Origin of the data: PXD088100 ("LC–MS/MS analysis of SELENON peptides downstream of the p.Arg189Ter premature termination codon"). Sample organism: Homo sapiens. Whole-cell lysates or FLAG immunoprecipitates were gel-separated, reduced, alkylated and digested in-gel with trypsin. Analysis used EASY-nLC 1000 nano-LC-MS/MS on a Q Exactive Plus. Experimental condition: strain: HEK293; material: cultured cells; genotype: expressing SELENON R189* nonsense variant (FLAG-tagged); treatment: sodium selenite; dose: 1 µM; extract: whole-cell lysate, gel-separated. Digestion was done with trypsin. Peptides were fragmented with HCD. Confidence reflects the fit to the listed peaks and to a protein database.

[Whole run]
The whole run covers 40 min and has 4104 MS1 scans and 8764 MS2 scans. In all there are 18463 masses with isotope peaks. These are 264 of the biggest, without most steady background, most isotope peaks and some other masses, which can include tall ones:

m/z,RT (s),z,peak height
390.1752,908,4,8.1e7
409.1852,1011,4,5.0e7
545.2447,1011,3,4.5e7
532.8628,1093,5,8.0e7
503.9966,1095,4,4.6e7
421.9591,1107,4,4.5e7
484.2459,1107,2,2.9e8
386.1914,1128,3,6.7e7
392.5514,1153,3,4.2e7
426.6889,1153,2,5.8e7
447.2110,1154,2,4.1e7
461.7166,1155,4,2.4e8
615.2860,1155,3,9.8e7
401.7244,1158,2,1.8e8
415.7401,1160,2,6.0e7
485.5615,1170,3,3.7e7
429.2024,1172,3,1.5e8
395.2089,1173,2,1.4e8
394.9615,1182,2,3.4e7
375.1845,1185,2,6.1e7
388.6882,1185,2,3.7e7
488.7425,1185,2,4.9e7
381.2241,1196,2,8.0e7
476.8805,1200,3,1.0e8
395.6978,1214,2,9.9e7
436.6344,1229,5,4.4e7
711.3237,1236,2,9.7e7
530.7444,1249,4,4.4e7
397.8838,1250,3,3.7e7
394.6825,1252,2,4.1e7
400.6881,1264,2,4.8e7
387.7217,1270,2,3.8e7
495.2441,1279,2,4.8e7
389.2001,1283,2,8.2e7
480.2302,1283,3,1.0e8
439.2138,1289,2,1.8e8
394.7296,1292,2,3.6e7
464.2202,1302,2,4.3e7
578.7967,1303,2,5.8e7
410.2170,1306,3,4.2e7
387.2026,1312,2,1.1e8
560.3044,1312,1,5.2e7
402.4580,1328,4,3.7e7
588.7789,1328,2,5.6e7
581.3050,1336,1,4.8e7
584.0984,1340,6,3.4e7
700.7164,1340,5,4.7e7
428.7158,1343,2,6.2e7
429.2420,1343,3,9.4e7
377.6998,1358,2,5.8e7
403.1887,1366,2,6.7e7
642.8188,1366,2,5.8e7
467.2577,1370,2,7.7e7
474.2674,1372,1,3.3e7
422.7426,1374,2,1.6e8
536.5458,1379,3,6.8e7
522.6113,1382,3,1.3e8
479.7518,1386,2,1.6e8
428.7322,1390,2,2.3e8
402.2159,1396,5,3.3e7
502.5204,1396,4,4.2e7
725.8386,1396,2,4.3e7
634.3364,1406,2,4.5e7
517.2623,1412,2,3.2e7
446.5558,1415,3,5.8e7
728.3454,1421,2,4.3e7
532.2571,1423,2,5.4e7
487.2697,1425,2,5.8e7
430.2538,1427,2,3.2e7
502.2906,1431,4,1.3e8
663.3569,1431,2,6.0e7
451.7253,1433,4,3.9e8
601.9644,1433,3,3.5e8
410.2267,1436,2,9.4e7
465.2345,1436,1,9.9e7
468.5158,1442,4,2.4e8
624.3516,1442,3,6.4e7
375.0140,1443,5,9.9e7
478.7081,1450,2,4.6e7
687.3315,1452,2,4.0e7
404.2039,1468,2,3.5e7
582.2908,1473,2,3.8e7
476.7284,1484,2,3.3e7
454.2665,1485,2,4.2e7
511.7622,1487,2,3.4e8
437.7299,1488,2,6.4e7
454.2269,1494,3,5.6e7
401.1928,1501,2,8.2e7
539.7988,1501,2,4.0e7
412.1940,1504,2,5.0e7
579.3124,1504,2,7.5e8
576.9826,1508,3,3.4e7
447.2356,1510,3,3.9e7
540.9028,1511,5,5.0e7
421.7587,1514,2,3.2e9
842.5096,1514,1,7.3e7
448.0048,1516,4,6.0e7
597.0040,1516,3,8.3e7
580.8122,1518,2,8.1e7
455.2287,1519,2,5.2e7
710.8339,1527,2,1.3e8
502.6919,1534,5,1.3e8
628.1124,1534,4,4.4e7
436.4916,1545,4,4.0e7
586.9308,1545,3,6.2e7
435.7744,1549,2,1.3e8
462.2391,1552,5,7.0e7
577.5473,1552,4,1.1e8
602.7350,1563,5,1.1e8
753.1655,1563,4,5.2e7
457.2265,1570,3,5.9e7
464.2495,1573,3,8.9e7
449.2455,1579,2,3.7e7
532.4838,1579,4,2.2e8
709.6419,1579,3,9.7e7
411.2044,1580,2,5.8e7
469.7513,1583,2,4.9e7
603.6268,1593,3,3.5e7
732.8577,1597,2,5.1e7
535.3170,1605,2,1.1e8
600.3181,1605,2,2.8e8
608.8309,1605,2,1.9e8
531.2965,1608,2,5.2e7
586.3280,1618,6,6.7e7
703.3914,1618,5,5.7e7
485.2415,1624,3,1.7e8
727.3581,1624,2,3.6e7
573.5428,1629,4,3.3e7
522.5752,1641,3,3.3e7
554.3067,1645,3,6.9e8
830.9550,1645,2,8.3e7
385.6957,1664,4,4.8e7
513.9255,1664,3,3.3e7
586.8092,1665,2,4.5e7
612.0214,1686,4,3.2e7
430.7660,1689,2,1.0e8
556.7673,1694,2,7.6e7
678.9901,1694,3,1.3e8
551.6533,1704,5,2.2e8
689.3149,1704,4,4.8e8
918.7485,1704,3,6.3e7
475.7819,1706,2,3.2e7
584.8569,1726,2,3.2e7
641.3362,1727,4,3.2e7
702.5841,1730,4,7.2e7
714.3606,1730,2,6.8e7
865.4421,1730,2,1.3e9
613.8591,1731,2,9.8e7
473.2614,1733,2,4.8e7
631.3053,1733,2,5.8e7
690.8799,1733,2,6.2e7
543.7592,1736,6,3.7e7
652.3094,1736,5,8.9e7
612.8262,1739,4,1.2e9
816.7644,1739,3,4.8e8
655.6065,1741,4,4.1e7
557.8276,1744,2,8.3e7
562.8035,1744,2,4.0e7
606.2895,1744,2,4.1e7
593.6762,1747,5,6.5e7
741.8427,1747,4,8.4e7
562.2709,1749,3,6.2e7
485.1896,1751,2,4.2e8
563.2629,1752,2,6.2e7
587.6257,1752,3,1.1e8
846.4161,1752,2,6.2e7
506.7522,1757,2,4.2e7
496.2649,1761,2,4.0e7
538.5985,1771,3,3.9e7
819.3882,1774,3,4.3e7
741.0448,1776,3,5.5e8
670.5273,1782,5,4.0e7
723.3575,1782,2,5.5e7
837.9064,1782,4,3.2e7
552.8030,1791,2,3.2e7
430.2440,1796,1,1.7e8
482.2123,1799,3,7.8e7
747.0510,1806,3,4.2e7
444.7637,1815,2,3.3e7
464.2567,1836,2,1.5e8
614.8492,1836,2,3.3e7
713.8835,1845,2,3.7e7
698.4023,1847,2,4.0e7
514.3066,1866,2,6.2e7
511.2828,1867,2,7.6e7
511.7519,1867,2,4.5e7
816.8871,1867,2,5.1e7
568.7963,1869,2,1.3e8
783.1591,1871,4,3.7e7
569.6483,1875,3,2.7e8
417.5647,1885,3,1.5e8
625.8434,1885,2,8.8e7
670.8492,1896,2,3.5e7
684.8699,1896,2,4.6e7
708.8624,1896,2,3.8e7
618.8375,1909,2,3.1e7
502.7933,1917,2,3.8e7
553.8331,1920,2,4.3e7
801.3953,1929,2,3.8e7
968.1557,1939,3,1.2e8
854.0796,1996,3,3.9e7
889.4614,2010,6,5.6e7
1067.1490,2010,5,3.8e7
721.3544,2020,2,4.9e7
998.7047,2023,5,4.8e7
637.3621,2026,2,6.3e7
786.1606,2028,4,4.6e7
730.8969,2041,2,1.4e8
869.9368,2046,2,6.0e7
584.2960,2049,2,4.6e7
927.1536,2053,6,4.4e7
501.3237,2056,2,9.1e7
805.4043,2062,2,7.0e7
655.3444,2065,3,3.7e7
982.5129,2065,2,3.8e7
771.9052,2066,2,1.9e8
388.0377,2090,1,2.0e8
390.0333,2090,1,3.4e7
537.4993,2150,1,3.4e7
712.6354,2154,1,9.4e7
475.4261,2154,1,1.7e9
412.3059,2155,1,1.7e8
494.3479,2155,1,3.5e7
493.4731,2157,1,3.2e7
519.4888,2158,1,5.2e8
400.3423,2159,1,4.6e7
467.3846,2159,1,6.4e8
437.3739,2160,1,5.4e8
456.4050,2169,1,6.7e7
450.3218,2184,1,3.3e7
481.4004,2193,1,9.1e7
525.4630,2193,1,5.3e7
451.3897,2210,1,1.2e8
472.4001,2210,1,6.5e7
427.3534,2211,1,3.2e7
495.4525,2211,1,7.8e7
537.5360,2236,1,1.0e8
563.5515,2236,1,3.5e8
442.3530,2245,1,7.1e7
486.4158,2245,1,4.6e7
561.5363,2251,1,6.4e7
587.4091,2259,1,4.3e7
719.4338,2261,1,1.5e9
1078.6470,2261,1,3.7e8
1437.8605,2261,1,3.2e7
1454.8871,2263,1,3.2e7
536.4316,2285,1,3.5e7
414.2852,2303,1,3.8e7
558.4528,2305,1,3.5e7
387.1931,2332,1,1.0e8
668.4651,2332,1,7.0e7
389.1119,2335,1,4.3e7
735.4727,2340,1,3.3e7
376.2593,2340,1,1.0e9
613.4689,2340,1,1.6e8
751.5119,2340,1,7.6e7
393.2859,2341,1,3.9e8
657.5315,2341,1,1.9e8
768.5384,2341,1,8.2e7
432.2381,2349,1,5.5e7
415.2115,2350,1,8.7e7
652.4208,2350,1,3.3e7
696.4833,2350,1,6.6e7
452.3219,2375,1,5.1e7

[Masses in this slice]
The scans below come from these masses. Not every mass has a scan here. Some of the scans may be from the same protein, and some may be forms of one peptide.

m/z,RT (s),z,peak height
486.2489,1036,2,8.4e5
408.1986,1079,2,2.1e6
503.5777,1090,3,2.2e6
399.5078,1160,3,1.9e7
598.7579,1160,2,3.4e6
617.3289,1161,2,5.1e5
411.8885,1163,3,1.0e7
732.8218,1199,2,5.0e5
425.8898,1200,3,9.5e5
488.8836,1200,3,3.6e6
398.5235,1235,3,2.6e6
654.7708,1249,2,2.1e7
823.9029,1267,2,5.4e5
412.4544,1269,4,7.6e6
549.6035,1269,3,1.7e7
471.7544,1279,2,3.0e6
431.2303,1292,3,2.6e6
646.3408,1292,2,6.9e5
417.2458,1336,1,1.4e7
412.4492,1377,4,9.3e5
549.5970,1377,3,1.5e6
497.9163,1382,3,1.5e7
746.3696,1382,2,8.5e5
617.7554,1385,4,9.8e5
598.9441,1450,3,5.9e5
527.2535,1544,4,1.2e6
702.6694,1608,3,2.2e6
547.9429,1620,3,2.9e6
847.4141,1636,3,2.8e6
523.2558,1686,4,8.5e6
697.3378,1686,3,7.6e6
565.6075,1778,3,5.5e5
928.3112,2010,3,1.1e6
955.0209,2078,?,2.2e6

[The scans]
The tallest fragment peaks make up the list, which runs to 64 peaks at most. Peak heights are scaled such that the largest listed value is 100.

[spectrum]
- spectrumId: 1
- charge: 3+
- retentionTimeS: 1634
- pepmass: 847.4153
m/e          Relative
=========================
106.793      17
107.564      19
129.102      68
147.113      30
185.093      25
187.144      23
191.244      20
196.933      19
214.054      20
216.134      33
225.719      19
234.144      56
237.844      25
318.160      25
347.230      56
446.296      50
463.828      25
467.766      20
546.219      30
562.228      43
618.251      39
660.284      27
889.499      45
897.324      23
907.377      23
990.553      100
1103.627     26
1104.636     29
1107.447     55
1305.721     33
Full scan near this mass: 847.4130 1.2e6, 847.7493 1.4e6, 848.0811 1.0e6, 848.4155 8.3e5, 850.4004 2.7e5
Marked peaks: 147.113 -> y1 +K | 234.144 -> y2 +S | 347.230 -> y3 +I | 446.296 -> y4 +V | 889.499 -> y8 | 990.553 -> y9 +T | 1103.627 -> y10 +L | 1305.721 -> y12 +TT | 216.134 -> b2 +SK | 562.228 -> b5 +ADC[+57.0215] | 1107.447 -> b10 | 618.251 -> b11++ +Q | 129.102 -> y1-H2O | 546.219 -> int. PTM[+15.9949]EA | 1104.636 -> y10 M+1
Candidate: SKADC[+57.0215]PTM[+15.9949]EAQTTLTTNDIVISK
Reliability: 0.99
Alternative assignments: none close
Source protein: Protein Red (IK, Q13123)

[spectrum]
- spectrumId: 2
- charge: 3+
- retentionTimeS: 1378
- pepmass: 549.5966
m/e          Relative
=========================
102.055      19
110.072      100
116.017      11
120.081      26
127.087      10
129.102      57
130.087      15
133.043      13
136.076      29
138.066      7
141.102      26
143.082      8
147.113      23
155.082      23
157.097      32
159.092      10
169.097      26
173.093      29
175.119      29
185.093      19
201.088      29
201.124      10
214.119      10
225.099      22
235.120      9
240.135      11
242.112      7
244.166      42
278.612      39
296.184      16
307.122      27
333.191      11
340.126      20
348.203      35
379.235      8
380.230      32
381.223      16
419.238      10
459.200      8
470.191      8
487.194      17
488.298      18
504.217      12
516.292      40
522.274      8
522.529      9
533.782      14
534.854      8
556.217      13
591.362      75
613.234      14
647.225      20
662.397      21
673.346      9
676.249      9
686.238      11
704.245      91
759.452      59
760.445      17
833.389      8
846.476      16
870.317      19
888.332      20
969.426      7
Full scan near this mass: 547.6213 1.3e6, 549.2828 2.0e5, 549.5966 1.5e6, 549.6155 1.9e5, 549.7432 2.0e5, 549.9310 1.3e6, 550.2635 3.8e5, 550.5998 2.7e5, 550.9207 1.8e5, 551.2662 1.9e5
Marked peaks: 147.113 -> y1 +K | 244.166 -> y2 +P | 381.223 -> y3 +H | 591.362 -> y5 +PL | 296.184 -> y5++ | 662.397 -> y6 +A | 759.452 -> y7 +P | 380.230 -> y7++ | 846.476 -> y8 +S | 225.099 -> b2 +HS | 340.126 -> b3 +D | 487.194 -> b4 +F | 647.225 -> b5 +C[+57.0215] | 704.245 -> b6 +G | 888.332 -> b8 +PS | 129.102 -> y1-H2O | 130.087 -> y1-NH3 | 686.238 -> b6-H2O | 870.317 -> b8-H2O | 459.200 -> a4 | 676.249 -> a6 | 127.087 -> int. GP-CO | 141.102 -> int. PA-CO | 155.082 -> int. GP | 157.097 -> int. PS-CO | 169.097 -> int. PA | 185.093 -> int. PS | 235.120 -> int. HP | 242.112 -> int. GPS | 348.203 -> int. PLH | 379.235 -> int. PAPL | 419.238 -> int. APLH | 516.292 -> int. PAPLH | 110.072 -> Imm-H | 120.081 -> Imm-F | 133.043 -> Imm-C(cam)
Candidate: HSDFC[+57.0215]GPSPAPLHPK
Reliability: 0.99
Alternative assignments: none close
Source protein: MAP/microtubule affinity-regulating kinase 4 (MARK4, Q96L34)

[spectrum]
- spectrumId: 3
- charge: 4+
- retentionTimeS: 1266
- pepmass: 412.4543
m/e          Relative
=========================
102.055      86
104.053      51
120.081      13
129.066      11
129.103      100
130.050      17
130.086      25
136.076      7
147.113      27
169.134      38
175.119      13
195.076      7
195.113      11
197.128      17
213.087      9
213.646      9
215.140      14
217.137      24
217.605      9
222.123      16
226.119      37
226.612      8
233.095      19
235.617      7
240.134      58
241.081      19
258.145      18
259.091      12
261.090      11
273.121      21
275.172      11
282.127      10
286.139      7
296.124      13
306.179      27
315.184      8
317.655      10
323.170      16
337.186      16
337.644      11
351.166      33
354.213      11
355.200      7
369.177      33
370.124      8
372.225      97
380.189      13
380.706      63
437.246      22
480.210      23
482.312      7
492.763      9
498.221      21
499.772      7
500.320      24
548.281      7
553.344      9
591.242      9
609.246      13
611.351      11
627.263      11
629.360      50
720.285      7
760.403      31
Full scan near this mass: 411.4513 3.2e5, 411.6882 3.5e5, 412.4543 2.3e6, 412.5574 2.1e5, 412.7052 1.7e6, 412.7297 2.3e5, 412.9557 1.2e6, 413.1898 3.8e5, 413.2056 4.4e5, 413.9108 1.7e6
Marked peaks: 147.113 -> y1 +K | 275.172 -> y2 +Q | 372.225 -> y3 +P | 500.320 -> y4 +K | 629.360 -> y5 +E | 315.184 -> y5++ | 760.403 -> y6 +M | 380.706 -> y6++ | 437.246 -> y7++ +L | 258.145 -> b2 +EK | 129.103 -> y1-H2O | 130.086 -> y1-NH3 | 354.213 -> y3-H2O | 355.200 -> y3-NH3 | 482.312 -> y4-H2O | 611.351 -> y5-H2O | 306.179 -> y5-H2O++ | 492.763 -> y8-H2O++ | 240.134 -> b2-H2O | 369.177 -> b3-H2O | 498.221 -> b4-H2O | 627.263 -> b5-H2O | 102.055 -> a1 | 226.119 -> int. PQ | 233.095 -> int. ME-CO | 241.081 -> int. EE-H2O | 259.091 -> int. EE | 261.090 -> int. ME | 104.053 -> Imm-M
Candidate: EKEEEELMEKPQK
Reliability: 0.99
Alternative assignments: none close
Source protein: Protein Red (IK, Q13123)

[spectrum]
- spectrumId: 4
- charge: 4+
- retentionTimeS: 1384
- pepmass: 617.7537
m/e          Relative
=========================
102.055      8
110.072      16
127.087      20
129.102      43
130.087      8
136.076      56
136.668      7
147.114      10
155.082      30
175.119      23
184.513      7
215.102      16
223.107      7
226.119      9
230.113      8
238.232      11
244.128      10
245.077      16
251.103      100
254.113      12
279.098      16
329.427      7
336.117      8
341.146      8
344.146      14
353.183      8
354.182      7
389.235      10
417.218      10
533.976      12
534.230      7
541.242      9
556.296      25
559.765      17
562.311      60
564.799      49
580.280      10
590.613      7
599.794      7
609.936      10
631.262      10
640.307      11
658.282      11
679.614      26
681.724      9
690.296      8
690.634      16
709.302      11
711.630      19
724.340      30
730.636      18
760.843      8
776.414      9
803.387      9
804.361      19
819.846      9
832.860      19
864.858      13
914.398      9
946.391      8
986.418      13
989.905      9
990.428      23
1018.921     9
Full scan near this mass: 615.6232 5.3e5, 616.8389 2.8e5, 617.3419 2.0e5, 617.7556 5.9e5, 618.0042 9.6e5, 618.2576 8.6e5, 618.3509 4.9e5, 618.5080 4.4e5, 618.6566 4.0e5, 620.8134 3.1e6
Marked peaks: 175.119 -> y1 +R | 417.218 -> y4 +GGQ | 580.280 -> y5 +Y | 724.340 -> y7 +GS | 541.242 -> y10++ +YGH | 864.858 -> y16++ | 946.391 -> y17++ +Y | 631.262 -> y17+++ | 989.905 -> y18++ +S | 711.630 -> y20+++ +PG | 533.976 -> y20++++ | 730.636 -> y21+++ +G | 279.098 -> b2 +DY | 336.117 -> b3 +G | 832.860 -> y16-CH4SO++ | 251.103 -> a2 | 110.072 -> Imm-H | 136.076 -> Imm-Y | 534.230 -> y20++++ M+1
Candidate: DYGPGSYGGM[+15.9949]DRDYGHGSYGGQR
Reliability: 0.90
Alternative assignments: none close
Source protein: DBIRD complex subunit ZNF326 (ZNF326, Q5BKZ1)

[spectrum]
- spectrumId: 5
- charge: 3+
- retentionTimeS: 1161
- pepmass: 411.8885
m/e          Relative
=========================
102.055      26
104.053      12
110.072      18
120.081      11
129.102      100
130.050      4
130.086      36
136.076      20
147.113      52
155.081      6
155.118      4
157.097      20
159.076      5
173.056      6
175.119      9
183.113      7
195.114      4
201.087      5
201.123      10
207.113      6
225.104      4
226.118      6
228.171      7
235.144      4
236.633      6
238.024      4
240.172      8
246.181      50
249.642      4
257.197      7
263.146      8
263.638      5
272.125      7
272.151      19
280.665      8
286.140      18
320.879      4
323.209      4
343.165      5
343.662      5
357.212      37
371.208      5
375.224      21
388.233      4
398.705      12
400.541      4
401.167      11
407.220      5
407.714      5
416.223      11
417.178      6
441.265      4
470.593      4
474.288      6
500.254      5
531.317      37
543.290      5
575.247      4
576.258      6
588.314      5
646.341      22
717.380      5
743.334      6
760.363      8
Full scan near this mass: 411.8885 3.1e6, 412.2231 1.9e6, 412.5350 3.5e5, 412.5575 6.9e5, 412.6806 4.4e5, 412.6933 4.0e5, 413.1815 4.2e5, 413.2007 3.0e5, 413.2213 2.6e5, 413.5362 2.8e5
Marked peaks: 147.113 -> y1 +K | 246.181 -> y2 +V | 375.224 -> y3 +E | 474.288 -> y4 +V | 531.317 -> y5 +G | 646.341 -> y6 +D | 717.380 -> y7 +A | 257.197 -> b2 +KK | 129.102 -> b2++ | 388.233 -> b3 +M | 588.314 -> b5 +EA | 760.363 -> b7 +DG | 130.086 -> y1-NH3 | 228.171 -> y2-H2O | 357.212 -> y3-H2O | 240.172 -> b2-NH3 | 371.208 -> b3-NH3 | 500.254 -> b4-NH3 | 343.165 -> b6-H2O++ | 343.662 -> b6-NH3++ | 743.334 -> b7-NH3 | 157.097 -> int. GV | 173.056 -> int. DG | 201.087 -> int. EA | 272.125 -> int. DGV | 286.140 -> int. GVE | 401.167 -> int. DGVE | 102.055 -> Imm-E | 104.053 -> Imm-M
Candidate: KKMEADGVEVK
Reliability: 0.99
Alternative assignments: none close
Source protein: Protein Red (IK, Q13123)

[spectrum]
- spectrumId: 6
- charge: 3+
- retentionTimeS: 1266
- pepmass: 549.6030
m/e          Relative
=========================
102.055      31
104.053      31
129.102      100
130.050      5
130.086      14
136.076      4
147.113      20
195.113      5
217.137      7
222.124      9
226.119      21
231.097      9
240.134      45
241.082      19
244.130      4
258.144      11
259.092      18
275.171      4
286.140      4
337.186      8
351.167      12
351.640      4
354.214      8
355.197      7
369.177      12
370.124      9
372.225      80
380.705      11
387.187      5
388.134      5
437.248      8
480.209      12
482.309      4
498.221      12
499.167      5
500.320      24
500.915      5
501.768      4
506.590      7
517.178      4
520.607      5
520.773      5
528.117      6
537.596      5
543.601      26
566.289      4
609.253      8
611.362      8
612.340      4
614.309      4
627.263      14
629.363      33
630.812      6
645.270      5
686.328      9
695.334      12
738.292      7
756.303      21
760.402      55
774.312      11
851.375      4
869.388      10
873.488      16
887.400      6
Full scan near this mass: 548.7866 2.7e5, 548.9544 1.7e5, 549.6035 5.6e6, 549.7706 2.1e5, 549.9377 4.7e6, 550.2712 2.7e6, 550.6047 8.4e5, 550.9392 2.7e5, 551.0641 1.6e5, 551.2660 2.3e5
The same neutral mass as scan 3, at another charge and at about the same time. The peaks in common include that scan's y1, y2, y3, y4, y5, y6, y6++ and y7++.
Marked peaks: 147.113 -> y1 +K | 275.171 -> y2 +Q | 372.225 -> y3 +P | 500.320 -> y4 +K | 629.363 -> y5 +E | 760.402 -> y6 +M | 380.705 -> y6++ | 873.488 -> y7 +L | 437.248 -> y7++ | 501.768 -> y8++ +E | 566.289 -> y9++ +E | 630.812 -> y10++ +E | 695.334 -> y11++ +E | 506.590 -> y12+++ +K | 258.144 -> b2 +EK | 387.187 -> b3 +E | 645.270 -> b5 +EE | 774.312 -> b6 +E | 887.400 -> b7 +L | 129.102 -> y1-H2O | 130.086 -> y1-NH3 | 354.214 -> y3-H2O | 355.197 -> y3-NH3 | 482.309 -> y4-H2O | 612.340 -> y5-NH3 | 686.328 -> y11-H2O++ | 240.134 -> b2-H2O | 369.177 -> b3-H2O | 498.221 -> b4-H2O | 627.263 -> b5-H2O | 756.303 -> b6-H2O | 869.388 -> b7-H2O | 102.055 -> a1 | 543.601 -> prec-H2O+++ | 226.119 -> int. PQ | 231.097 -> int. EE-CO | 241.082 -> int. EE-H2O | 259.092 -> int. EE | 370.124 -> int. EEE-H2O | 388.134 -> int. EEE | 517.178 -> int. EEEE | 104.053 -> Imm-M
Candidate: EKEEEELMEKPQK
Reliability: 0.99
Alternative assignments: none close
Source protein: Protein Red (IK, Q13123)

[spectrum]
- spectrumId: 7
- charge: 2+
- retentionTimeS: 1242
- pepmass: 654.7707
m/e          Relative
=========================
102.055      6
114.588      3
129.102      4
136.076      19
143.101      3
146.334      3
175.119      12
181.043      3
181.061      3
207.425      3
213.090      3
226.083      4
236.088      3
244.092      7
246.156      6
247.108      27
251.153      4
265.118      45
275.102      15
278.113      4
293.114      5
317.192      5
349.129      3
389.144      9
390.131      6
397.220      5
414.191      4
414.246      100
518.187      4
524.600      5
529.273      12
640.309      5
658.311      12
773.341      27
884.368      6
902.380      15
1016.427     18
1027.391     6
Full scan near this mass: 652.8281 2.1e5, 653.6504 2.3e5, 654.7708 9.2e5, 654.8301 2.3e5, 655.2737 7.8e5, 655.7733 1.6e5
Marked peaks: 175.119 -> y1 +R | 246.156 -> y2 +A | 317.192 -> y3 +A | 414.246 -> y4 +P | 529.273 -> y5 +D | 658.311 -> y6 +E | 773.341 -> y7 +D | 902.380 -> y8 +E | 1016.427 -> y9 +N | 293.114 -> b2 +EY | 397.220 -> y4-NH3 | 640.309 -> y6-H2O | 884.368 -> y8-H2O | 275.102 -> b2-H2O | 389.144 -> b3-H2O | 390.131 -> b3-NH3 | 518.187 -> b4-H2O | 102.055 -> a1 | 265.118 -> a2 | 226.083 -> int. NE-H2O | 244.092 -> int. NE | 278.113 -> int. YN | 136.076 -> Imm-Y
Candidate: EYNEDEDPAAR
Reliability: 0.99
Alternative assignments: none close
Source protein: Protein Red (IK, Q13123)

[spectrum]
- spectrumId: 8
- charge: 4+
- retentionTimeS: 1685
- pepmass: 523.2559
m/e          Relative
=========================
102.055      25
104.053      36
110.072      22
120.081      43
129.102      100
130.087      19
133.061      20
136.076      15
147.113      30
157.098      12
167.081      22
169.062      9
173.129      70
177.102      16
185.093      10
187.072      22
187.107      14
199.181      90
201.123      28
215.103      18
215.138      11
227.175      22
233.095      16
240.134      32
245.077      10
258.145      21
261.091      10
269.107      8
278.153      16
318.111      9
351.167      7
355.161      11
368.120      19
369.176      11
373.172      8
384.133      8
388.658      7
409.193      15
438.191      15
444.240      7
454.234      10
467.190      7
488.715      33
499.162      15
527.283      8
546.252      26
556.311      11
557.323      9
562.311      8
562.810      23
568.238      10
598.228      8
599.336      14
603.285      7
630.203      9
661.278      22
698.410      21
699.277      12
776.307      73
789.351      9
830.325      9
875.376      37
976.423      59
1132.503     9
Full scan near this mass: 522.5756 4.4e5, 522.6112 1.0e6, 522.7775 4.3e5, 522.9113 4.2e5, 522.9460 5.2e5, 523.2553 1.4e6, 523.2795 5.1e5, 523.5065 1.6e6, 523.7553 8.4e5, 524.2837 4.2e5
Marked peaks: 147.113 -> y1 +K | 278.153 -> y2 +M | 409.193 -> y3 +M | 546.252 -> y4 +H | 661.278 -> y5 +D | 776.307 -> y6 +D | 388.658 -> y6++ | 875.376 -> y7 +V | 438.191 -> y7++ | 976.423 -> y8 +T | 488.715 -> y8++ | 1132.503 -> y10 +GV | 227.175 -> b2 +II | 599.336 -> b5 +EKD | 698.410 -> b6 +V | 129.102 -> y1-H2O | 130.087 -> y1-NH3 | 199.181 -> a2 | 157.098 -> int. GV | 169.062 -> int. EG-H2O | 173.129 -> int. VT-CO | 187.072 -> int. EG | 187.107 -> int. DV-CO | 201.123 -> int. VT | 215.103 -> int. DV | 233.095 -> int. ME-CO | 240.134 -> int. EK-H2O | 258.145 -> int. EK | 261.091 -> int. ME | 269.107 -> int. HM | 318.111 -> int. MEG | 355.161 -> int. EKD-H2O | 368.120 -> int. DDH | 373.172 -> int. EKD | 384.133 -> int. DHM | 467.190 -> int. VDDH | 499.162 -> int. DDHM | 102.055 -> Imm-E | 104.053 -> Imm-M | 110.072 -> Imm-H
Candidate: IIEKDVMEGVTVDDHMMK
Reliability: 0.99
Alternative assignments: none close
Source protein: DBIRD complex subunit ZNF326 (ZNF326, Q5BKZ1)

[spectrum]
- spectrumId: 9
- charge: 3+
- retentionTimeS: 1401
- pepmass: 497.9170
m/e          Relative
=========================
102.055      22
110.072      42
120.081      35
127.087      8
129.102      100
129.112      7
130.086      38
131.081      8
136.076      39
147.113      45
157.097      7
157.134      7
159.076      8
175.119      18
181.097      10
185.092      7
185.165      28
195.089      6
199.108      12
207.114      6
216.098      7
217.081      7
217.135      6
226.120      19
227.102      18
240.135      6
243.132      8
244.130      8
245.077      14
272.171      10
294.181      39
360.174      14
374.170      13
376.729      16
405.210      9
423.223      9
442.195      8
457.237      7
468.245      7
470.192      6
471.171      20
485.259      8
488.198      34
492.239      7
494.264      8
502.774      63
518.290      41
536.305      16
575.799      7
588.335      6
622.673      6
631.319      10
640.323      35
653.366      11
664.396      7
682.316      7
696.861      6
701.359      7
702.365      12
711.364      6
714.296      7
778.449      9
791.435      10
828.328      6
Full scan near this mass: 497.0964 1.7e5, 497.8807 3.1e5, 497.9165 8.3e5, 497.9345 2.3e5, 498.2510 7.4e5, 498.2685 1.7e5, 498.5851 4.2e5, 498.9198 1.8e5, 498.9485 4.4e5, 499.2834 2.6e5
Marked peaks: 147.113 -> y1 +K | 294.181 -> y2 +F | 423.223 -> y3 +E | 536.305 -> y4 +I | 664.396 -> y5 +K | 778.449 -> y6 +N | 502.774 -> y8++ +PE | 682.316 -> y11++ +DED | 244.130 -> b2 +KD | 488.198 -> b4 +ED | 714.296 -> b6 +PE | 828.328 -> b7 +N | 129.102 -> y1-H2O | 130.086 -> y1-NH3 | 405.210 -> y3-H2O | 518.290 -> y4-H2O | 494.264 -> y8-NH3++ | 226.120 -> b2-H2O | 227.102 -> b2-NH3 | 470.192 -> b4-H2O | 471.171 -> b4-NH3 | 492.239 -> prec-NH3+++ | 217.081 -> int. DE-CO | 243.132 -> int. IE | 245.077 -> int. DE | 711.364 -> int. PENKIE | 102.055 -> Imm-E | 120.081 -> Imm-F
Candidate: KDEDPENKIEFK
Reliability: 0.99
Alternative assignments: none close
Source protein: Protein Red (IK, Q13123)

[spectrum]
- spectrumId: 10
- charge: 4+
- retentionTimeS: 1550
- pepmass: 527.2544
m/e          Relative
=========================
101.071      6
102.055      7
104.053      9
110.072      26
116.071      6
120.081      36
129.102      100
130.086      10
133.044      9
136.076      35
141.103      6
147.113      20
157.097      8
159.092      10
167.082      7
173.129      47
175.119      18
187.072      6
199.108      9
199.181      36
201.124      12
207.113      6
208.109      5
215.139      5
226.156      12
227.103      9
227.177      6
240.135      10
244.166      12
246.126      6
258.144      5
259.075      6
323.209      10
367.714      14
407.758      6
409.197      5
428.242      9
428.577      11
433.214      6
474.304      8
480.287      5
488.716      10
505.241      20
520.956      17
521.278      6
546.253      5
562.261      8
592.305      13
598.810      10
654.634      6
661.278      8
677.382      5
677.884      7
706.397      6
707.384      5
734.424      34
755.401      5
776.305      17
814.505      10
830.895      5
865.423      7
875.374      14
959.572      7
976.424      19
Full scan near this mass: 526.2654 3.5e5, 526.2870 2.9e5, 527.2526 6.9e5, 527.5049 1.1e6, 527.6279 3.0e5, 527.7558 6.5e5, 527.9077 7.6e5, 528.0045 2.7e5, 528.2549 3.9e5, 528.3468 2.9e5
Compared with scan 8, this peptide measures about 15.99 Da heavier. The peaks in common include that scan's y1, y3, y4, y5, y6, y7, y8 and y8++.
Marked peaks: 147.113 -> y1 +K | 409.197 -> y3 +MM | 546.253 -> y4 +H | 661.278 -> y5 +D | 776.305 -> y6 +D | 875.374 -> y7 +V | 976.424 -> y8 +T | 488.716 -> y8++ | 227.177 -> b2 +II | 129.102 -> y1-H2O | 130.086 -> y1-NH3 | 199.181 -> a2 | 240.135 -> int. GVT-H2O | 258.144 -> int. GVT | 102.055 -> Imm-E | 104.053 -> Imm-M | 110.072 -> Imm-H
Candidate: IIEKDVM[+15.9949]EGVTVDDHMMK
Reliability: 0.90
Alternative assignments: none close
Source protein: DBIRD complex subunit ZNF326 (ZNF326, Q5BKZ1)

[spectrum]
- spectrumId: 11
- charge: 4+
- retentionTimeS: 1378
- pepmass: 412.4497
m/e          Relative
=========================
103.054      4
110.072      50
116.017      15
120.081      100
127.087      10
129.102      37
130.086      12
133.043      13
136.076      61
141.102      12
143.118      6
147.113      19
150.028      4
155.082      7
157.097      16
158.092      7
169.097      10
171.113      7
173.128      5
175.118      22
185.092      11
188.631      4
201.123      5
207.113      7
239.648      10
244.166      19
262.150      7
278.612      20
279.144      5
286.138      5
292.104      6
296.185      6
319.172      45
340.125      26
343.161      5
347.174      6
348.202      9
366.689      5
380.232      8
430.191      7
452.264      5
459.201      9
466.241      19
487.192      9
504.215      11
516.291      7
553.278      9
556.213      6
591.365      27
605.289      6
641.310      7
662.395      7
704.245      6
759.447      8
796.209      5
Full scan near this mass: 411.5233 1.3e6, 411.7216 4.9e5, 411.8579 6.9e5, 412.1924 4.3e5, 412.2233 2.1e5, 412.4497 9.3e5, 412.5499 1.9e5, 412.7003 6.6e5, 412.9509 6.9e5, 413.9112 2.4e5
The same neutral mass as scan 2, at another charge and at about the same time. Shared peaks include scan 2's b6, y1, y2, y5, y5++, y6, y7 and y7++.
Marked peaks: 147.113 -> y1 +K | 244.166 -> y2 +P | 591.365 -> y5 +PLH | 296.185 -> y5++ | 662.395 -> y6 +A | 759.447 -> y7 +P | 380.232 -> y7++ | 340.125 -> b3 +HSD | 487.192 -> b4 +F | 704.245 -> b6 +C[+57.0215]G | 129.102 -> y1-H2O | 130.086 -> y1-NH3 | 459.201 -> a4 | 348.202 -> int. PLH | 516.291 -> int. PAPLH | 110.072 -> Imm-H | 120.081 -> Imm-F | 133.043 -> Imm-C(cam)
Candidate: HSDFC[+57.0215]GPSPAPLHPK
Reliability: 0.99
Alternative assignments: none close
Source protein: MAP/microtubule affinity-regulating kinase 4 (MARK4, Q96L34)

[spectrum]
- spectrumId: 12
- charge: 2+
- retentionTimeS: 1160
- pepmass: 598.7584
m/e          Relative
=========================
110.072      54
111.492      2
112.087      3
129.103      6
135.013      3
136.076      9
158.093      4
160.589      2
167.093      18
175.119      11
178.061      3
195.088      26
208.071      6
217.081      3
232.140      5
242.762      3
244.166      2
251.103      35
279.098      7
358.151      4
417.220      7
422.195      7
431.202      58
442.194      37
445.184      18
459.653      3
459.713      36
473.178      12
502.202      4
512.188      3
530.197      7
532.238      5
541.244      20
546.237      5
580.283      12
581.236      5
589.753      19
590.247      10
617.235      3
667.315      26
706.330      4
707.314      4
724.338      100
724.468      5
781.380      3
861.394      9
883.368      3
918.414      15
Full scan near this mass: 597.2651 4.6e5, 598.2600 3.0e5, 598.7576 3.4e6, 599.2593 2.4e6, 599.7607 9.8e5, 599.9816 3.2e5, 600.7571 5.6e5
Compared with scan 4, the neutral mass is about 1271.48 Da lighter. The peaks in common include scan 4's b2, y1, y4, y5, y7 and y10++.
Marked peaks: 175.119 -> y1 +R | 417.220 -> y4 +GGQ | 580.283 -> y5 +Y | 667.315 -> y6 +S | 724.338 -> y7 +G | 861.394 -> y8 +H | 431.202 -> y8++ | 918.414 -> y9 +G | 459.713 -> y9++ | 541.244 -> y10++ +Y | 279.098 -> b2 +DY | 473.178 -> b4 +GH | 530.197 -> b5 +G | 617.235 -> b6 +S | 158.093 -> y1-NH3 | 706.330 -> y7-H2O | 707.314 -> y7-NH3 | 422.195 -> y8-H2O++ | 532.238 -> y10-H2O++ | 512.188 -> b5-H2O | 251.103 -> a2 | 445.184 -> a4 | 502.202 -> a5 | 589.753 -> prec-H2O++ | 590.247 -> prec-NH3++ | 167.093 -> int. GH-CO | 195.088 -> int. GH | 358.151 -> int. YGH | 110.072 -> Imm-H | 112.087 -> Imm-R-NH3 | 136.076 -> Imm-Y
Candidate: DYGHGSYGGQR
Reliability: 0.99
Alternative assignments: none close
Source protein: DBIRD complex subunit ZNF326 (ZNF326, Q5BKZ1)

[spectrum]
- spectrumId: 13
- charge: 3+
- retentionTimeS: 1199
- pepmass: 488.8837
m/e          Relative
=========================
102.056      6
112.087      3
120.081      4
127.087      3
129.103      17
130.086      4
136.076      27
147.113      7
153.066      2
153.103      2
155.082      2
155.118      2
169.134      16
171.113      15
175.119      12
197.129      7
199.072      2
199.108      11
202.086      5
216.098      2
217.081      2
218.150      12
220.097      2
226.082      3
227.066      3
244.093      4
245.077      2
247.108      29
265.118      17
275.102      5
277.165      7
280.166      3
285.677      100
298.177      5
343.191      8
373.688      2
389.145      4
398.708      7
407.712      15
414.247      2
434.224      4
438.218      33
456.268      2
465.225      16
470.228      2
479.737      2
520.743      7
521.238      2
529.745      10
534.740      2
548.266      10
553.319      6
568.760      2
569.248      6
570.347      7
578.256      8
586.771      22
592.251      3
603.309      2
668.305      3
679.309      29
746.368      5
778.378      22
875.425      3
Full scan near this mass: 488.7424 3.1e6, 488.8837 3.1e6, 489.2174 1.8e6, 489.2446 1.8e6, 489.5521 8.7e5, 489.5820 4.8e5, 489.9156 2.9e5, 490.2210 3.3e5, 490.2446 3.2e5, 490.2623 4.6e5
Marked peaks: 175.119 -> y1 +R | 570.347 -> y5 | 285.677 -> y5++ | 343.191 -> y6++ +D | 407.712 -> y7++ +E | 465.225 -> y8++ +D | 529.745 -> y9++ +E | 586.771 -> y10++ +N | 668.305 -> y11++ +Y | 456.268 -> y4-NH3 | 553.319 -> y5-NH3 | 277.165 -> y5-NH3++ | 398.708 -> y7-H2O++ | 520.743 -> y9-H2O++ | 521.238 -> y9-NH3++ | 578.256 -> y10-NH3++ | 275.102 -> b2-H2O | 389.145 -> b3-H2O | 102.056 -> a1 | 265.118 -> a2 | 216.098 -> int. NE-CO | 217.081 -> int. ED-CO | 226.082 -> int. NE-H2O | 227.066 -> int. ED-H2O | 244.093 -> int. NE | 245.077 -> int. ED | 112.087 -> Imm-R-NH3 | 136.076 -> Imm-Y
Candidate: EYNEDEDPAARR
Reliability: 0.99
Alternative assignments: none close
Source protein: Protein Red (IK, Q13123)
Apparently also in the isolation window: TPVMNSEAK (2+), giving 147.113 -> y1 | 199.108 -> b2 | 218.150 -> y2 | 298.177 -> b3 | 434.224 -> y4 | 548.266 -> y5 | 679.309 -> y6 | 778.378 -> y7 | 875.425 -> y8

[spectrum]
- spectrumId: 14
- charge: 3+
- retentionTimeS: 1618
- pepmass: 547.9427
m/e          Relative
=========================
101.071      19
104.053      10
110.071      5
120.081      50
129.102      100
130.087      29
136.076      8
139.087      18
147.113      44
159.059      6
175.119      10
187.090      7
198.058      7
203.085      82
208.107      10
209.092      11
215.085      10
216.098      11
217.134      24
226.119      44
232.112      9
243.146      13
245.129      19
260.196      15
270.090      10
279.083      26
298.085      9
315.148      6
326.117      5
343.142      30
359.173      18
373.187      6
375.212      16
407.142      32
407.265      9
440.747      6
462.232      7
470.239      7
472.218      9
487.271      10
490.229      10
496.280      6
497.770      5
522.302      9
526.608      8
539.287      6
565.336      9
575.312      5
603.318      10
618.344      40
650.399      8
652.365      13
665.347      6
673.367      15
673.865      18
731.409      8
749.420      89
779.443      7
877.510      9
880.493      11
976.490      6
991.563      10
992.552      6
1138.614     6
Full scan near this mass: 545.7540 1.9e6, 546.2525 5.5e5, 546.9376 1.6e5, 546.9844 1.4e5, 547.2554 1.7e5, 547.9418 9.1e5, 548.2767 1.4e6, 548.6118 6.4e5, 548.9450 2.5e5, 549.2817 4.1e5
Marked peaks: 147.113 -> y1 +K | 260.196 -> y2 +I | 407.265 -> y3 +F | 565.336 -> y5 +GT | 652.365 -> y6 +S | 749.420 -> y7 +P | 375.212 -> y7++ | 877.510 -> y8 +K | 991.563 -> y9 +N | 496.280 -> y9++ | 1138.614 -> y10 +F | 618.344 -> y11++ +P | 279.083 -> b2 +M[+15.9949]M | 407.142 -> b3 +Q | 129.102 -> y1-H2O | 130.087 -> y1-NH3 | 731.409 -> y7-H2O | 487.271 -> y9-H2O++ | 673.367 -> y12-H2O++ | 673.865 -> y12-NH3++ | 215.085 -> b2-CH4SO | 343.142 -> b3-CH4SO | 526.608 -> prec-CH4SO+++ | 217.134 -> int. PF-CO | 226.119 -> int. QP | 243.146 -> int. NK | 245.129 -> int. PF | 359.173 -> int. PFN | 373.187 -> int. QPF | 490.229 -> int. PSGTF | 101.071 -> Imm-Q | 104.053 -> Imm-M | 120.081 -> Imm-F
Candidate: M[+15.9949]MQPFNKPSGTFIK
Reliability: 0.55
Alternative assignments: MM[+15.9949]QPFNKPSGTFIK (prob. 0.45)
Same sequence; the site is what is uncertain.
Source protein: DBIRD complex subunit ZNF326 (ZNF326, Q5BKZ1)

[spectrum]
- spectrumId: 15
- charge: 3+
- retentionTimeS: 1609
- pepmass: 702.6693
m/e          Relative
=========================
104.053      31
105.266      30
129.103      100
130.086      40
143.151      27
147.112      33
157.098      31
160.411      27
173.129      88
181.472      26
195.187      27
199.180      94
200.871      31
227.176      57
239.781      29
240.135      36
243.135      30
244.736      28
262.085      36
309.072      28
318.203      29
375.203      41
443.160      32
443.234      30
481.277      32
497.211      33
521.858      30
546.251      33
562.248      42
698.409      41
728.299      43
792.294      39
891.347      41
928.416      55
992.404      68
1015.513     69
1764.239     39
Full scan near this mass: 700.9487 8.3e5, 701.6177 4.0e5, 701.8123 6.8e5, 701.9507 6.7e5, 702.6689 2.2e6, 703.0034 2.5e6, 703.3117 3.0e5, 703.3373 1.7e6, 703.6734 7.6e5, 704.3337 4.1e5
Marked peaks: 147.112 -> y1 +K | 562.248 -> y4 +HMM[+15.9949] | 792.294 -> y6 +DD | 546.251 -> y9++ +VTV | 227.176 -> b2 +II | 698.409 -> b6 | 1015.513 -> b9 +MEG | 129.103 -> y1-H2O | 130.086 -> y1-NH3 | 728.299 -> y6-CH4SO | 928.416 -> y8-CH4SO | 199.180 -> a2 | 104.053 -> Imm-M
Candidate: IIEKDVMEGVTVDDHMM[+15.9949]K
Reliability: 0.45
Alternative assignments: IIEKDVMEGVTVDDHM[+15.9949]MK (prob. 0.40)
Same sequence; the site is what is uncertain.
Source protein: DBIRD complex subunit ZNF326 (ZNF326, Q5BKZ1)

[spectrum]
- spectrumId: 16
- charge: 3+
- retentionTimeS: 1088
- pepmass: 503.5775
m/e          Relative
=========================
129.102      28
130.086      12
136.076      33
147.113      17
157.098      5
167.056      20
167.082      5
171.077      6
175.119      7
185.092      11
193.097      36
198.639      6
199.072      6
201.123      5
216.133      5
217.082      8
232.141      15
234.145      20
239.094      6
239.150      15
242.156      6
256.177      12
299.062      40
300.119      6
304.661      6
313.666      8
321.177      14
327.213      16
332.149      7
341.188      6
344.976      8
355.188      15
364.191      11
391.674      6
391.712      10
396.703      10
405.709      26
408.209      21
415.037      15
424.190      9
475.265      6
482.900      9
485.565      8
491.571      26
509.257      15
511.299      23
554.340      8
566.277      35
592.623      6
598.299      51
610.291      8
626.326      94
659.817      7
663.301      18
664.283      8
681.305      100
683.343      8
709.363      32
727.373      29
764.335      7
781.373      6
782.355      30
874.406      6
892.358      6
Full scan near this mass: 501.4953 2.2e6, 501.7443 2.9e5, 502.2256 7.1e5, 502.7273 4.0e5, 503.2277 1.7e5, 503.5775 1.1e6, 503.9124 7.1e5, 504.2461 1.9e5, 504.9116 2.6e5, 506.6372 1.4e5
Marked peaks: 147.113 -> y1 +K | 234.145 -> y2 +S | 321.177 -> y3 +S | 408.209 -> y4 +S | 509.257 -> y5 +T | 566.277 -> y6 +G | 681.305 -> y7 +N[+0.9840] | 782.355 -> y8 +T | 256.177 -> b2 +VR | 327.213 -> b3 +A | 511.299 -> b5 +PS | 626.326 -> b6 +D | 313.666 -> b6++ | 727.373 -> b7 +T | 364.191 -> b7++ | 129.102 -> y1-H2O | 130.086 -> y1-NH3 | 216.133 -> y2-H2O | 663.301 -> y7-H2O | 664.283 -> y7-NH3 | 332.149 -> y7-H2O++ | 764.335 -> y8-H2O | 239.150 -> b2-NH3 | 304.661 -> b6-H2O++ | 709.363 -> b7-H2O | 355.188 -> b7-H2O++ | 405.709 -> b8-H2O++ | 157.098 -> int. PS-CO | 167.082 -> int. PS-H2O | 185.092 -> int. PS | 199.072 -> int. DT-H2O | 217.082 -> int. DT | 300.119 -> int. PSD
Candidate: VRAPSDTTN[+0.9840]GTSSSK
Reliability: 0.99
Alternative assignments: none close
Source protein: MAP/microtubule affinity-regulating kinase 4 (MARK4, Q96L34)

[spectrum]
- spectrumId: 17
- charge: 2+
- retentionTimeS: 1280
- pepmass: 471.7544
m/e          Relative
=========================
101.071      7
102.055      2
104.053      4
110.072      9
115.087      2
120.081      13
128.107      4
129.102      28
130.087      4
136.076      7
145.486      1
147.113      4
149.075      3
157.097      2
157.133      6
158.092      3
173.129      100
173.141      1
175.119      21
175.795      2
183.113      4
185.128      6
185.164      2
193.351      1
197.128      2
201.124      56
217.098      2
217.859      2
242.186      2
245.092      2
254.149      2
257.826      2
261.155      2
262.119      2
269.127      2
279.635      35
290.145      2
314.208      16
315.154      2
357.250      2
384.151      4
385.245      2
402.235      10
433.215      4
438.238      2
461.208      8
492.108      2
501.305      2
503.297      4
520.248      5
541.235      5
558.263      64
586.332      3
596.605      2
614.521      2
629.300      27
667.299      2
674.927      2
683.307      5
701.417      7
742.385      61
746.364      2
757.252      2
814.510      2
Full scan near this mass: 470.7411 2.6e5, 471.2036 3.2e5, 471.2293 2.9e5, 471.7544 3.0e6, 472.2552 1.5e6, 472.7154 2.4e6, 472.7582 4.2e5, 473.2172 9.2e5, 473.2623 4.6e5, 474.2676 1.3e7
Marked peaks: 175.119 -> y1 +R | 290.145 -> y2 +D | 461.208 -> y4 +GN | 558.263 -> y5 +P | 279.635 -> y5++ | 629.300 -> y6 +A | 315.154 -> y6++ | 742.385 -> y7 +L | 201.124 -> b2 +TV | 314.208 -> b3 +L | 385.245 -> b4 +A | 158.092 -> y1-NH3 | 541.235 -> y5-NH3 | 183.113 -> b2-H2O | 173.129 -> a2 | 357.250 -> a4 | 157.133 -> int. LA-CO | 185.128 -> int. LA | 384.151 -> int. PGND
Candidate: TVLAPGNDR
Reliability: 0.99
Alternative assignments: none close
Source protein: MAP/microtubule affinity-regulating kinase 4 (MARK4, Q96L34)

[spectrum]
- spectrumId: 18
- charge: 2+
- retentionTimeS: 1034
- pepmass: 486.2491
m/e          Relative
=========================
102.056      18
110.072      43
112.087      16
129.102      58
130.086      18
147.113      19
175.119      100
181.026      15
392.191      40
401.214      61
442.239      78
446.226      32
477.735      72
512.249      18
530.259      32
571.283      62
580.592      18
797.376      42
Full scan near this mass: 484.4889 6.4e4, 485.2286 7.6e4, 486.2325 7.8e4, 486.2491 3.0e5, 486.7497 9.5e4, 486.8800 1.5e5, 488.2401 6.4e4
Marked peaks: 175.119 -> y1 +R | 401.214 -> y3 +PE | 530.259 -> y4 +E | 442.239 -> b4 | 571.283 -> b5 +E | 797.376 -> b7 +PE | 512.249 -> y4-H2O | 477.735 -> prec-NH3++ | 102.056 -> Imm-E | 112.087 -> Imm-R-NH3
Candidate: RVADEPER
Reliability: 0.90
Alternative assignments: none close
Source protein: MAP/microtubule affinity-regulating kinase 4 (MARK4, Q96L34)

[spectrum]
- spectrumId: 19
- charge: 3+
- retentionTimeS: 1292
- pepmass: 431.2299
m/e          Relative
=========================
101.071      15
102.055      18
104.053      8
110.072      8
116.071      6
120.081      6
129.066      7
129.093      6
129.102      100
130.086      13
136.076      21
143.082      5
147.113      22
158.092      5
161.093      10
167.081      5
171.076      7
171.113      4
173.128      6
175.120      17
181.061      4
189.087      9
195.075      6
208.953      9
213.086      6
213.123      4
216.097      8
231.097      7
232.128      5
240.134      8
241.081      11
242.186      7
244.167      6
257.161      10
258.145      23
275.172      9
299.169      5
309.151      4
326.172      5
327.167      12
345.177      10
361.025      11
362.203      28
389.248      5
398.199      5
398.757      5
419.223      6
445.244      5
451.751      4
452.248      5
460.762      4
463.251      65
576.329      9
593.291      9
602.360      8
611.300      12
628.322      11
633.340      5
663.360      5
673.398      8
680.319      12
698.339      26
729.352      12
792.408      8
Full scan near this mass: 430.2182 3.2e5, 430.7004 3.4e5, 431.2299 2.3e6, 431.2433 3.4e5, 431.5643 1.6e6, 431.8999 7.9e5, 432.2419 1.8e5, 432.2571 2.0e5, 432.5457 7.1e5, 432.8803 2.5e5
Marked peaks: 147.113 -> y1 +K | 275.172 -> y2 +Q | 362.203 -> y3 +S | 463.251 -> y4 +T | 232.128 -> y4++ | 576.329 -> y5 +L | 663.360 -> y6 +S | 792.408 -> y7 +E | 460.762 -> y8++ +K | 129.102 -> y1-H2O | 130.086 -> y1-NH3 | 257.161 -> y2-H2O | 258.145 -> y2-NH3 | 345.177 -> y3-NH3 | 445.244 -> y4-H2O | 451.751 -> y8-H2O++ | 452.248 -> y8-NH3++ | 241.081 -> b2-H2O | 611.300 -> b5-H2O | 698.339 -> b6-H2O | 102.055 -> a1 | 231.097 -> a2 | 161.093 -> int. TS-CO | 171.076 -> int. TS-H2O | 189.087 -> int. TS | 216.097 -> int. SQ | 242.186 -> int. IK | 101.071 -> Imm-Q
Candidate: EEIKESLTSQK
Reliability: 0.99
Alternative assignments: none close
Source protein: MAP/microtubule affinity-regulating kinase 4 (MARK4, Q96L34)

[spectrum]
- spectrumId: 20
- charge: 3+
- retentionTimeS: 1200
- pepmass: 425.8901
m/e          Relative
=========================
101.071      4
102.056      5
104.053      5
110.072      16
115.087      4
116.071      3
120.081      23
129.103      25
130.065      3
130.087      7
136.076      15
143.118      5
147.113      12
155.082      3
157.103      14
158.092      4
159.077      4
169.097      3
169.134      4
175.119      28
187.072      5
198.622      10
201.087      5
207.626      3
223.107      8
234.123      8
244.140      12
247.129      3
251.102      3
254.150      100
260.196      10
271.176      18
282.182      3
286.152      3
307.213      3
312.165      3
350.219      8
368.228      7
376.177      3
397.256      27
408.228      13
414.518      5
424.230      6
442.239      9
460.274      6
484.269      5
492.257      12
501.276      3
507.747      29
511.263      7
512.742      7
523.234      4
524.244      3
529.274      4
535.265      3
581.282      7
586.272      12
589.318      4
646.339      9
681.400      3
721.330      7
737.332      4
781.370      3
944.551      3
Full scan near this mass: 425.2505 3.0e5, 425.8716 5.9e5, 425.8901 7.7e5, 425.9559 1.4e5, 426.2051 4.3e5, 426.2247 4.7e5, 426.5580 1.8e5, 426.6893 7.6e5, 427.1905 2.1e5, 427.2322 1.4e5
Marked peaks: 147.113 -> y1 +K | 260.196 -> y2 +L | 460.274 -> y4 +AE | 589.318 -> y5 +E | 646.339 -> y6 +G | 244.140 -> b2 +RS | 442.239 -> b4 +PT | 529.274 -> b5 +S | 129.103 -> y1-H2O | 130.087 -> y1-NH3 | 424.230 -> b4-H2O | 511.263 -> b5-H2O | 501.276 -> a5 | 102.056 -> Imm-E
Candidate: RSPTSTGEAELK
Reliability: 0.90
Alternative assignments: none close
Source protein: MAP/microtubule affinity-regulating kinase 4 (MARK4, Q96L34)

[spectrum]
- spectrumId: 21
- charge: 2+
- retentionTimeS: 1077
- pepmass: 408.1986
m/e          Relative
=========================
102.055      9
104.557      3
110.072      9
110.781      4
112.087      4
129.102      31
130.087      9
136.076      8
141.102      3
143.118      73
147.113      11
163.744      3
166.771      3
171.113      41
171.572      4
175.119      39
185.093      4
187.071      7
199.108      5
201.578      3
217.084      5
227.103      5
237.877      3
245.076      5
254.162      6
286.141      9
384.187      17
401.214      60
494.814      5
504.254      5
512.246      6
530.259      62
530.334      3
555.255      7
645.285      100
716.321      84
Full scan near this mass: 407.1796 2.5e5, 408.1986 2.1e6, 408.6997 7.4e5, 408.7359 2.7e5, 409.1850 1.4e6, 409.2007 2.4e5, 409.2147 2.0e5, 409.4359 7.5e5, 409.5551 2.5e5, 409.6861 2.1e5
Against scan 18, this peptide measures about 156.10 Da lighter. Recurring here: scan 18's y1, y3 and y4. Shifted by that mass: that scan's b4 to 286.141 (b3 here).
Marked peaks: 175.119 -> y1 +R | 401.214 -> y3 +PE | 530.259 -> y4 +E | 645.285 -> y5 +D | 716.321 -> y6 +A | 171.113 -> b2 +VA | 286.141 -> b3 +D | 384.187 -> y3-NH3 | 512.246 -> y4-H2O | 143.118 -> a2 | 187.071 -> int. AD | 199.108 -> int. EP-CO | 217.084 -> int. DE-CO | 227.103 -> int. EP | 245.076 -> int. DE | 102.055 -> Imm-E | 112.087 -> Imm-R-NH3
Candidate: VADEPER
Reliability: 0.99
Alternative assignments: none close
Source protein: MAP/microtubule affinity-regulating kinase 4 (MARK4, Q96L34)

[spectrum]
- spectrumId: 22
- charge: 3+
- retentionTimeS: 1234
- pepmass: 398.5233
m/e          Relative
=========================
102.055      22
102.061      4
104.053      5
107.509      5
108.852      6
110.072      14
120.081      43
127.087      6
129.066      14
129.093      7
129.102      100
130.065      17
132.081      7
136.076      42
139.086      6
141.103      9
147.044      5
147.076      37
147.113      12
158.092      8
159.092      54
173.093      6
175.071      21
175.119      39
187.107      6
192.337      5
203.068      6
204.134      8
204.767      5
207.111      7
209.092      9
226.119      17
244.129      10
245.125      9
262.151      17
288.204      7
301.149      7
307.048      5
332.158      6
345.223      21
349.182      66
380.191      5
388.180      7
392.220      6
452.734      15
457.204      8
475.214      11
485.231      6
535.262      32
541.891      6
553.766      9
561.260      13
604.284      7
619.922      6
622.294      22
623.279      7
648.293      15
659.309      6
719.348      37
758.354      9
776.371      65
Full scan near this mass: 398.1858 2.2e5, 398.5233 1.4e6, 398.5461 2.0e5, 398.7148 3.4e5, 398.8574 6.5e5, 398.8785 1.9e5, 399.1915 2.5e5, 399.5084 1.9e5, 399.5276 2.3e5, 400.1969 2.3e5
Marked peaks: 175.119 -> y1 +R | 262.151 -> y2 +S | 349.182 -> y3 +S | 535.262 -> y4 +W | 622.294 -> y5 +S | 719.348 -> y6 +P | 776.371 -> y7 +G | 452.734 -> y8++ +K | 553.766 -> y10++ +SD | 175.071 -> b2 +SS | 475.214 -> b5 +DKG | 158.092 -> y1-NH3 | 245.125 -> y2-NH3 | 332.158 -> y3-NH3 | 604.284 -> y5-H2O | 758.354 -> y7-H2O | 457.204 -> b5-H2O | 147.076 -> a2 | 203.068 -> int. SD | 244.129 -> int. DK | 301.149 -> int. DKG | 388.180 -> int. SDKG | 159.092 -> Imm-W
Candidate: SSDKGPSWSSR
Reliability: 0.99
Alternative assignments: none close
Source protein: MAP/microtubule affinity-regulating kinase 4 (MARK4, Q96L34)

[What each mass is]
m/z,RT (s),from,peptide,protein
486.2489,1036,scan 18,RVADEPER,MARK4
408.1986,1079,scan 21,VADEPER,MARK4
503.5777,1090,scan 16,VRAPSDTTN[+0.9840]GTSSSK,MARK4
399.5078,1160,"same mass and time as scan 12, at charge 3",DYGHGSYGGQR,ZNF326
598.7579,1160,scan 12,DYGHGSYGGQR,ZNF326
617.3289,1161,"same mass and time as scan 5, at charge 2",KKMEADGVEVK,IK
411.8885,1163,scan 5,KKMEADGVEVK,IK
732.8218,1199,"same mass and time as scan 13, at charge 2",EYNEDEDPAARR,IK
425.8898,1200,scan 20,RSPTSTGEAELK,MARK4
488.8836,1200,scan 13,EYNEDEDPAARR,IK
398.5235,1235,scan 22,SSDKGPSWSSR,MARK4
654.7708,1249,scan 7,EYNEDEDPAAR,IK
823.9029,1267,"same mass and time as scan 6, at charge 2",EKEEEELMEKPQK,IK
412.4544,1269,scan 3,EKEEEELMEKPQK,IK
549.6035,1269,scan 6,EKEEEELMEKPQK,IK
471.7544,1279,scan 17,TVLAPGNDR,MARK4
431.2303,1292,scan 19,EEIKESLTSQK,MARK4
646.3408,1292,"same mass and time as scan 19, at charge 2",EEIKESLTSQK,MARK4
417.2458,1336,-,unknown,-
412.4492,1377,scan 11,HSDFC[+57.0215]GPSPAPLHPK,MARK4
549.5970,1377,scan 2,HSDFC[+57.0215]GPSPAPLHPK,MARK4
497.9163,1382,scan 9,KDEDPENKIEFK,IK
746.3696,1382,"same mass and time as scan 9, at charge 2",KDEDPENKIEFK,IK
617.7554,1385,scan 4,DYGPGSYGGM[+15.9949]DRDYGHGSYGGQR,ZNF326
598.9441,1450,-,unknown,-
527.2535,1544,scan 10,IIEKDVM[+15.9949]EGVTVDDHMMK,ZNF326
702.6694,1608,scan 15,IIEKDVMEGVTVDDHMM[+15.9949]K (site uncertain),ZNF326
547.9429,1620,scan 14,M[+15.9949]MQPFNKPSGTFIK (site uncertain),ZNF326
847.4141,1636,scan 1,SKADC[+57.0215]PTM[+15.9949]EAQTTLTTNDIVISK,IK
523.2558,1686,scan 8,IIEKDVMEGVTVDDHMMK,ZNF326
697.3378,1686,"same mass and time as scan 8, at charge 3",IIEKDVMEGVTVDDHMMK,ZNF326
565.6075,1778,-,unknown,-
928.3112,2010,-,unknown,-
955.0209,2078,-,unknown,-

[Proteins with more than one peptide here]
- Scans 1, 3, 5, 6, 7, 9 and 13: 6 peptides of Protein Red (IK, Q13123). These scans cover residues 63-74, 182-194, 198-209, 259-281 and 543-553 of its 557 residues.
- Scans 2, 11, 16, 17, 18, 19, 20, 21 and 22: 8 peptides of MAP/microtubule affinity-regulating kinase 4 (MARK4, Q96L34). These scans cover residues 5-13, 26-36, 346-356, 387-401, 422-448 and 626-633 of its 752 residues.
- Scans 4, 8, 10, 12, 14 and 15: 4 peptides of DBIRD complex subunit ZNF326 (ZNF326, Q5BKZ1). These scans cover residues 25-47, 241-254 and 384-401 of its 582 residues.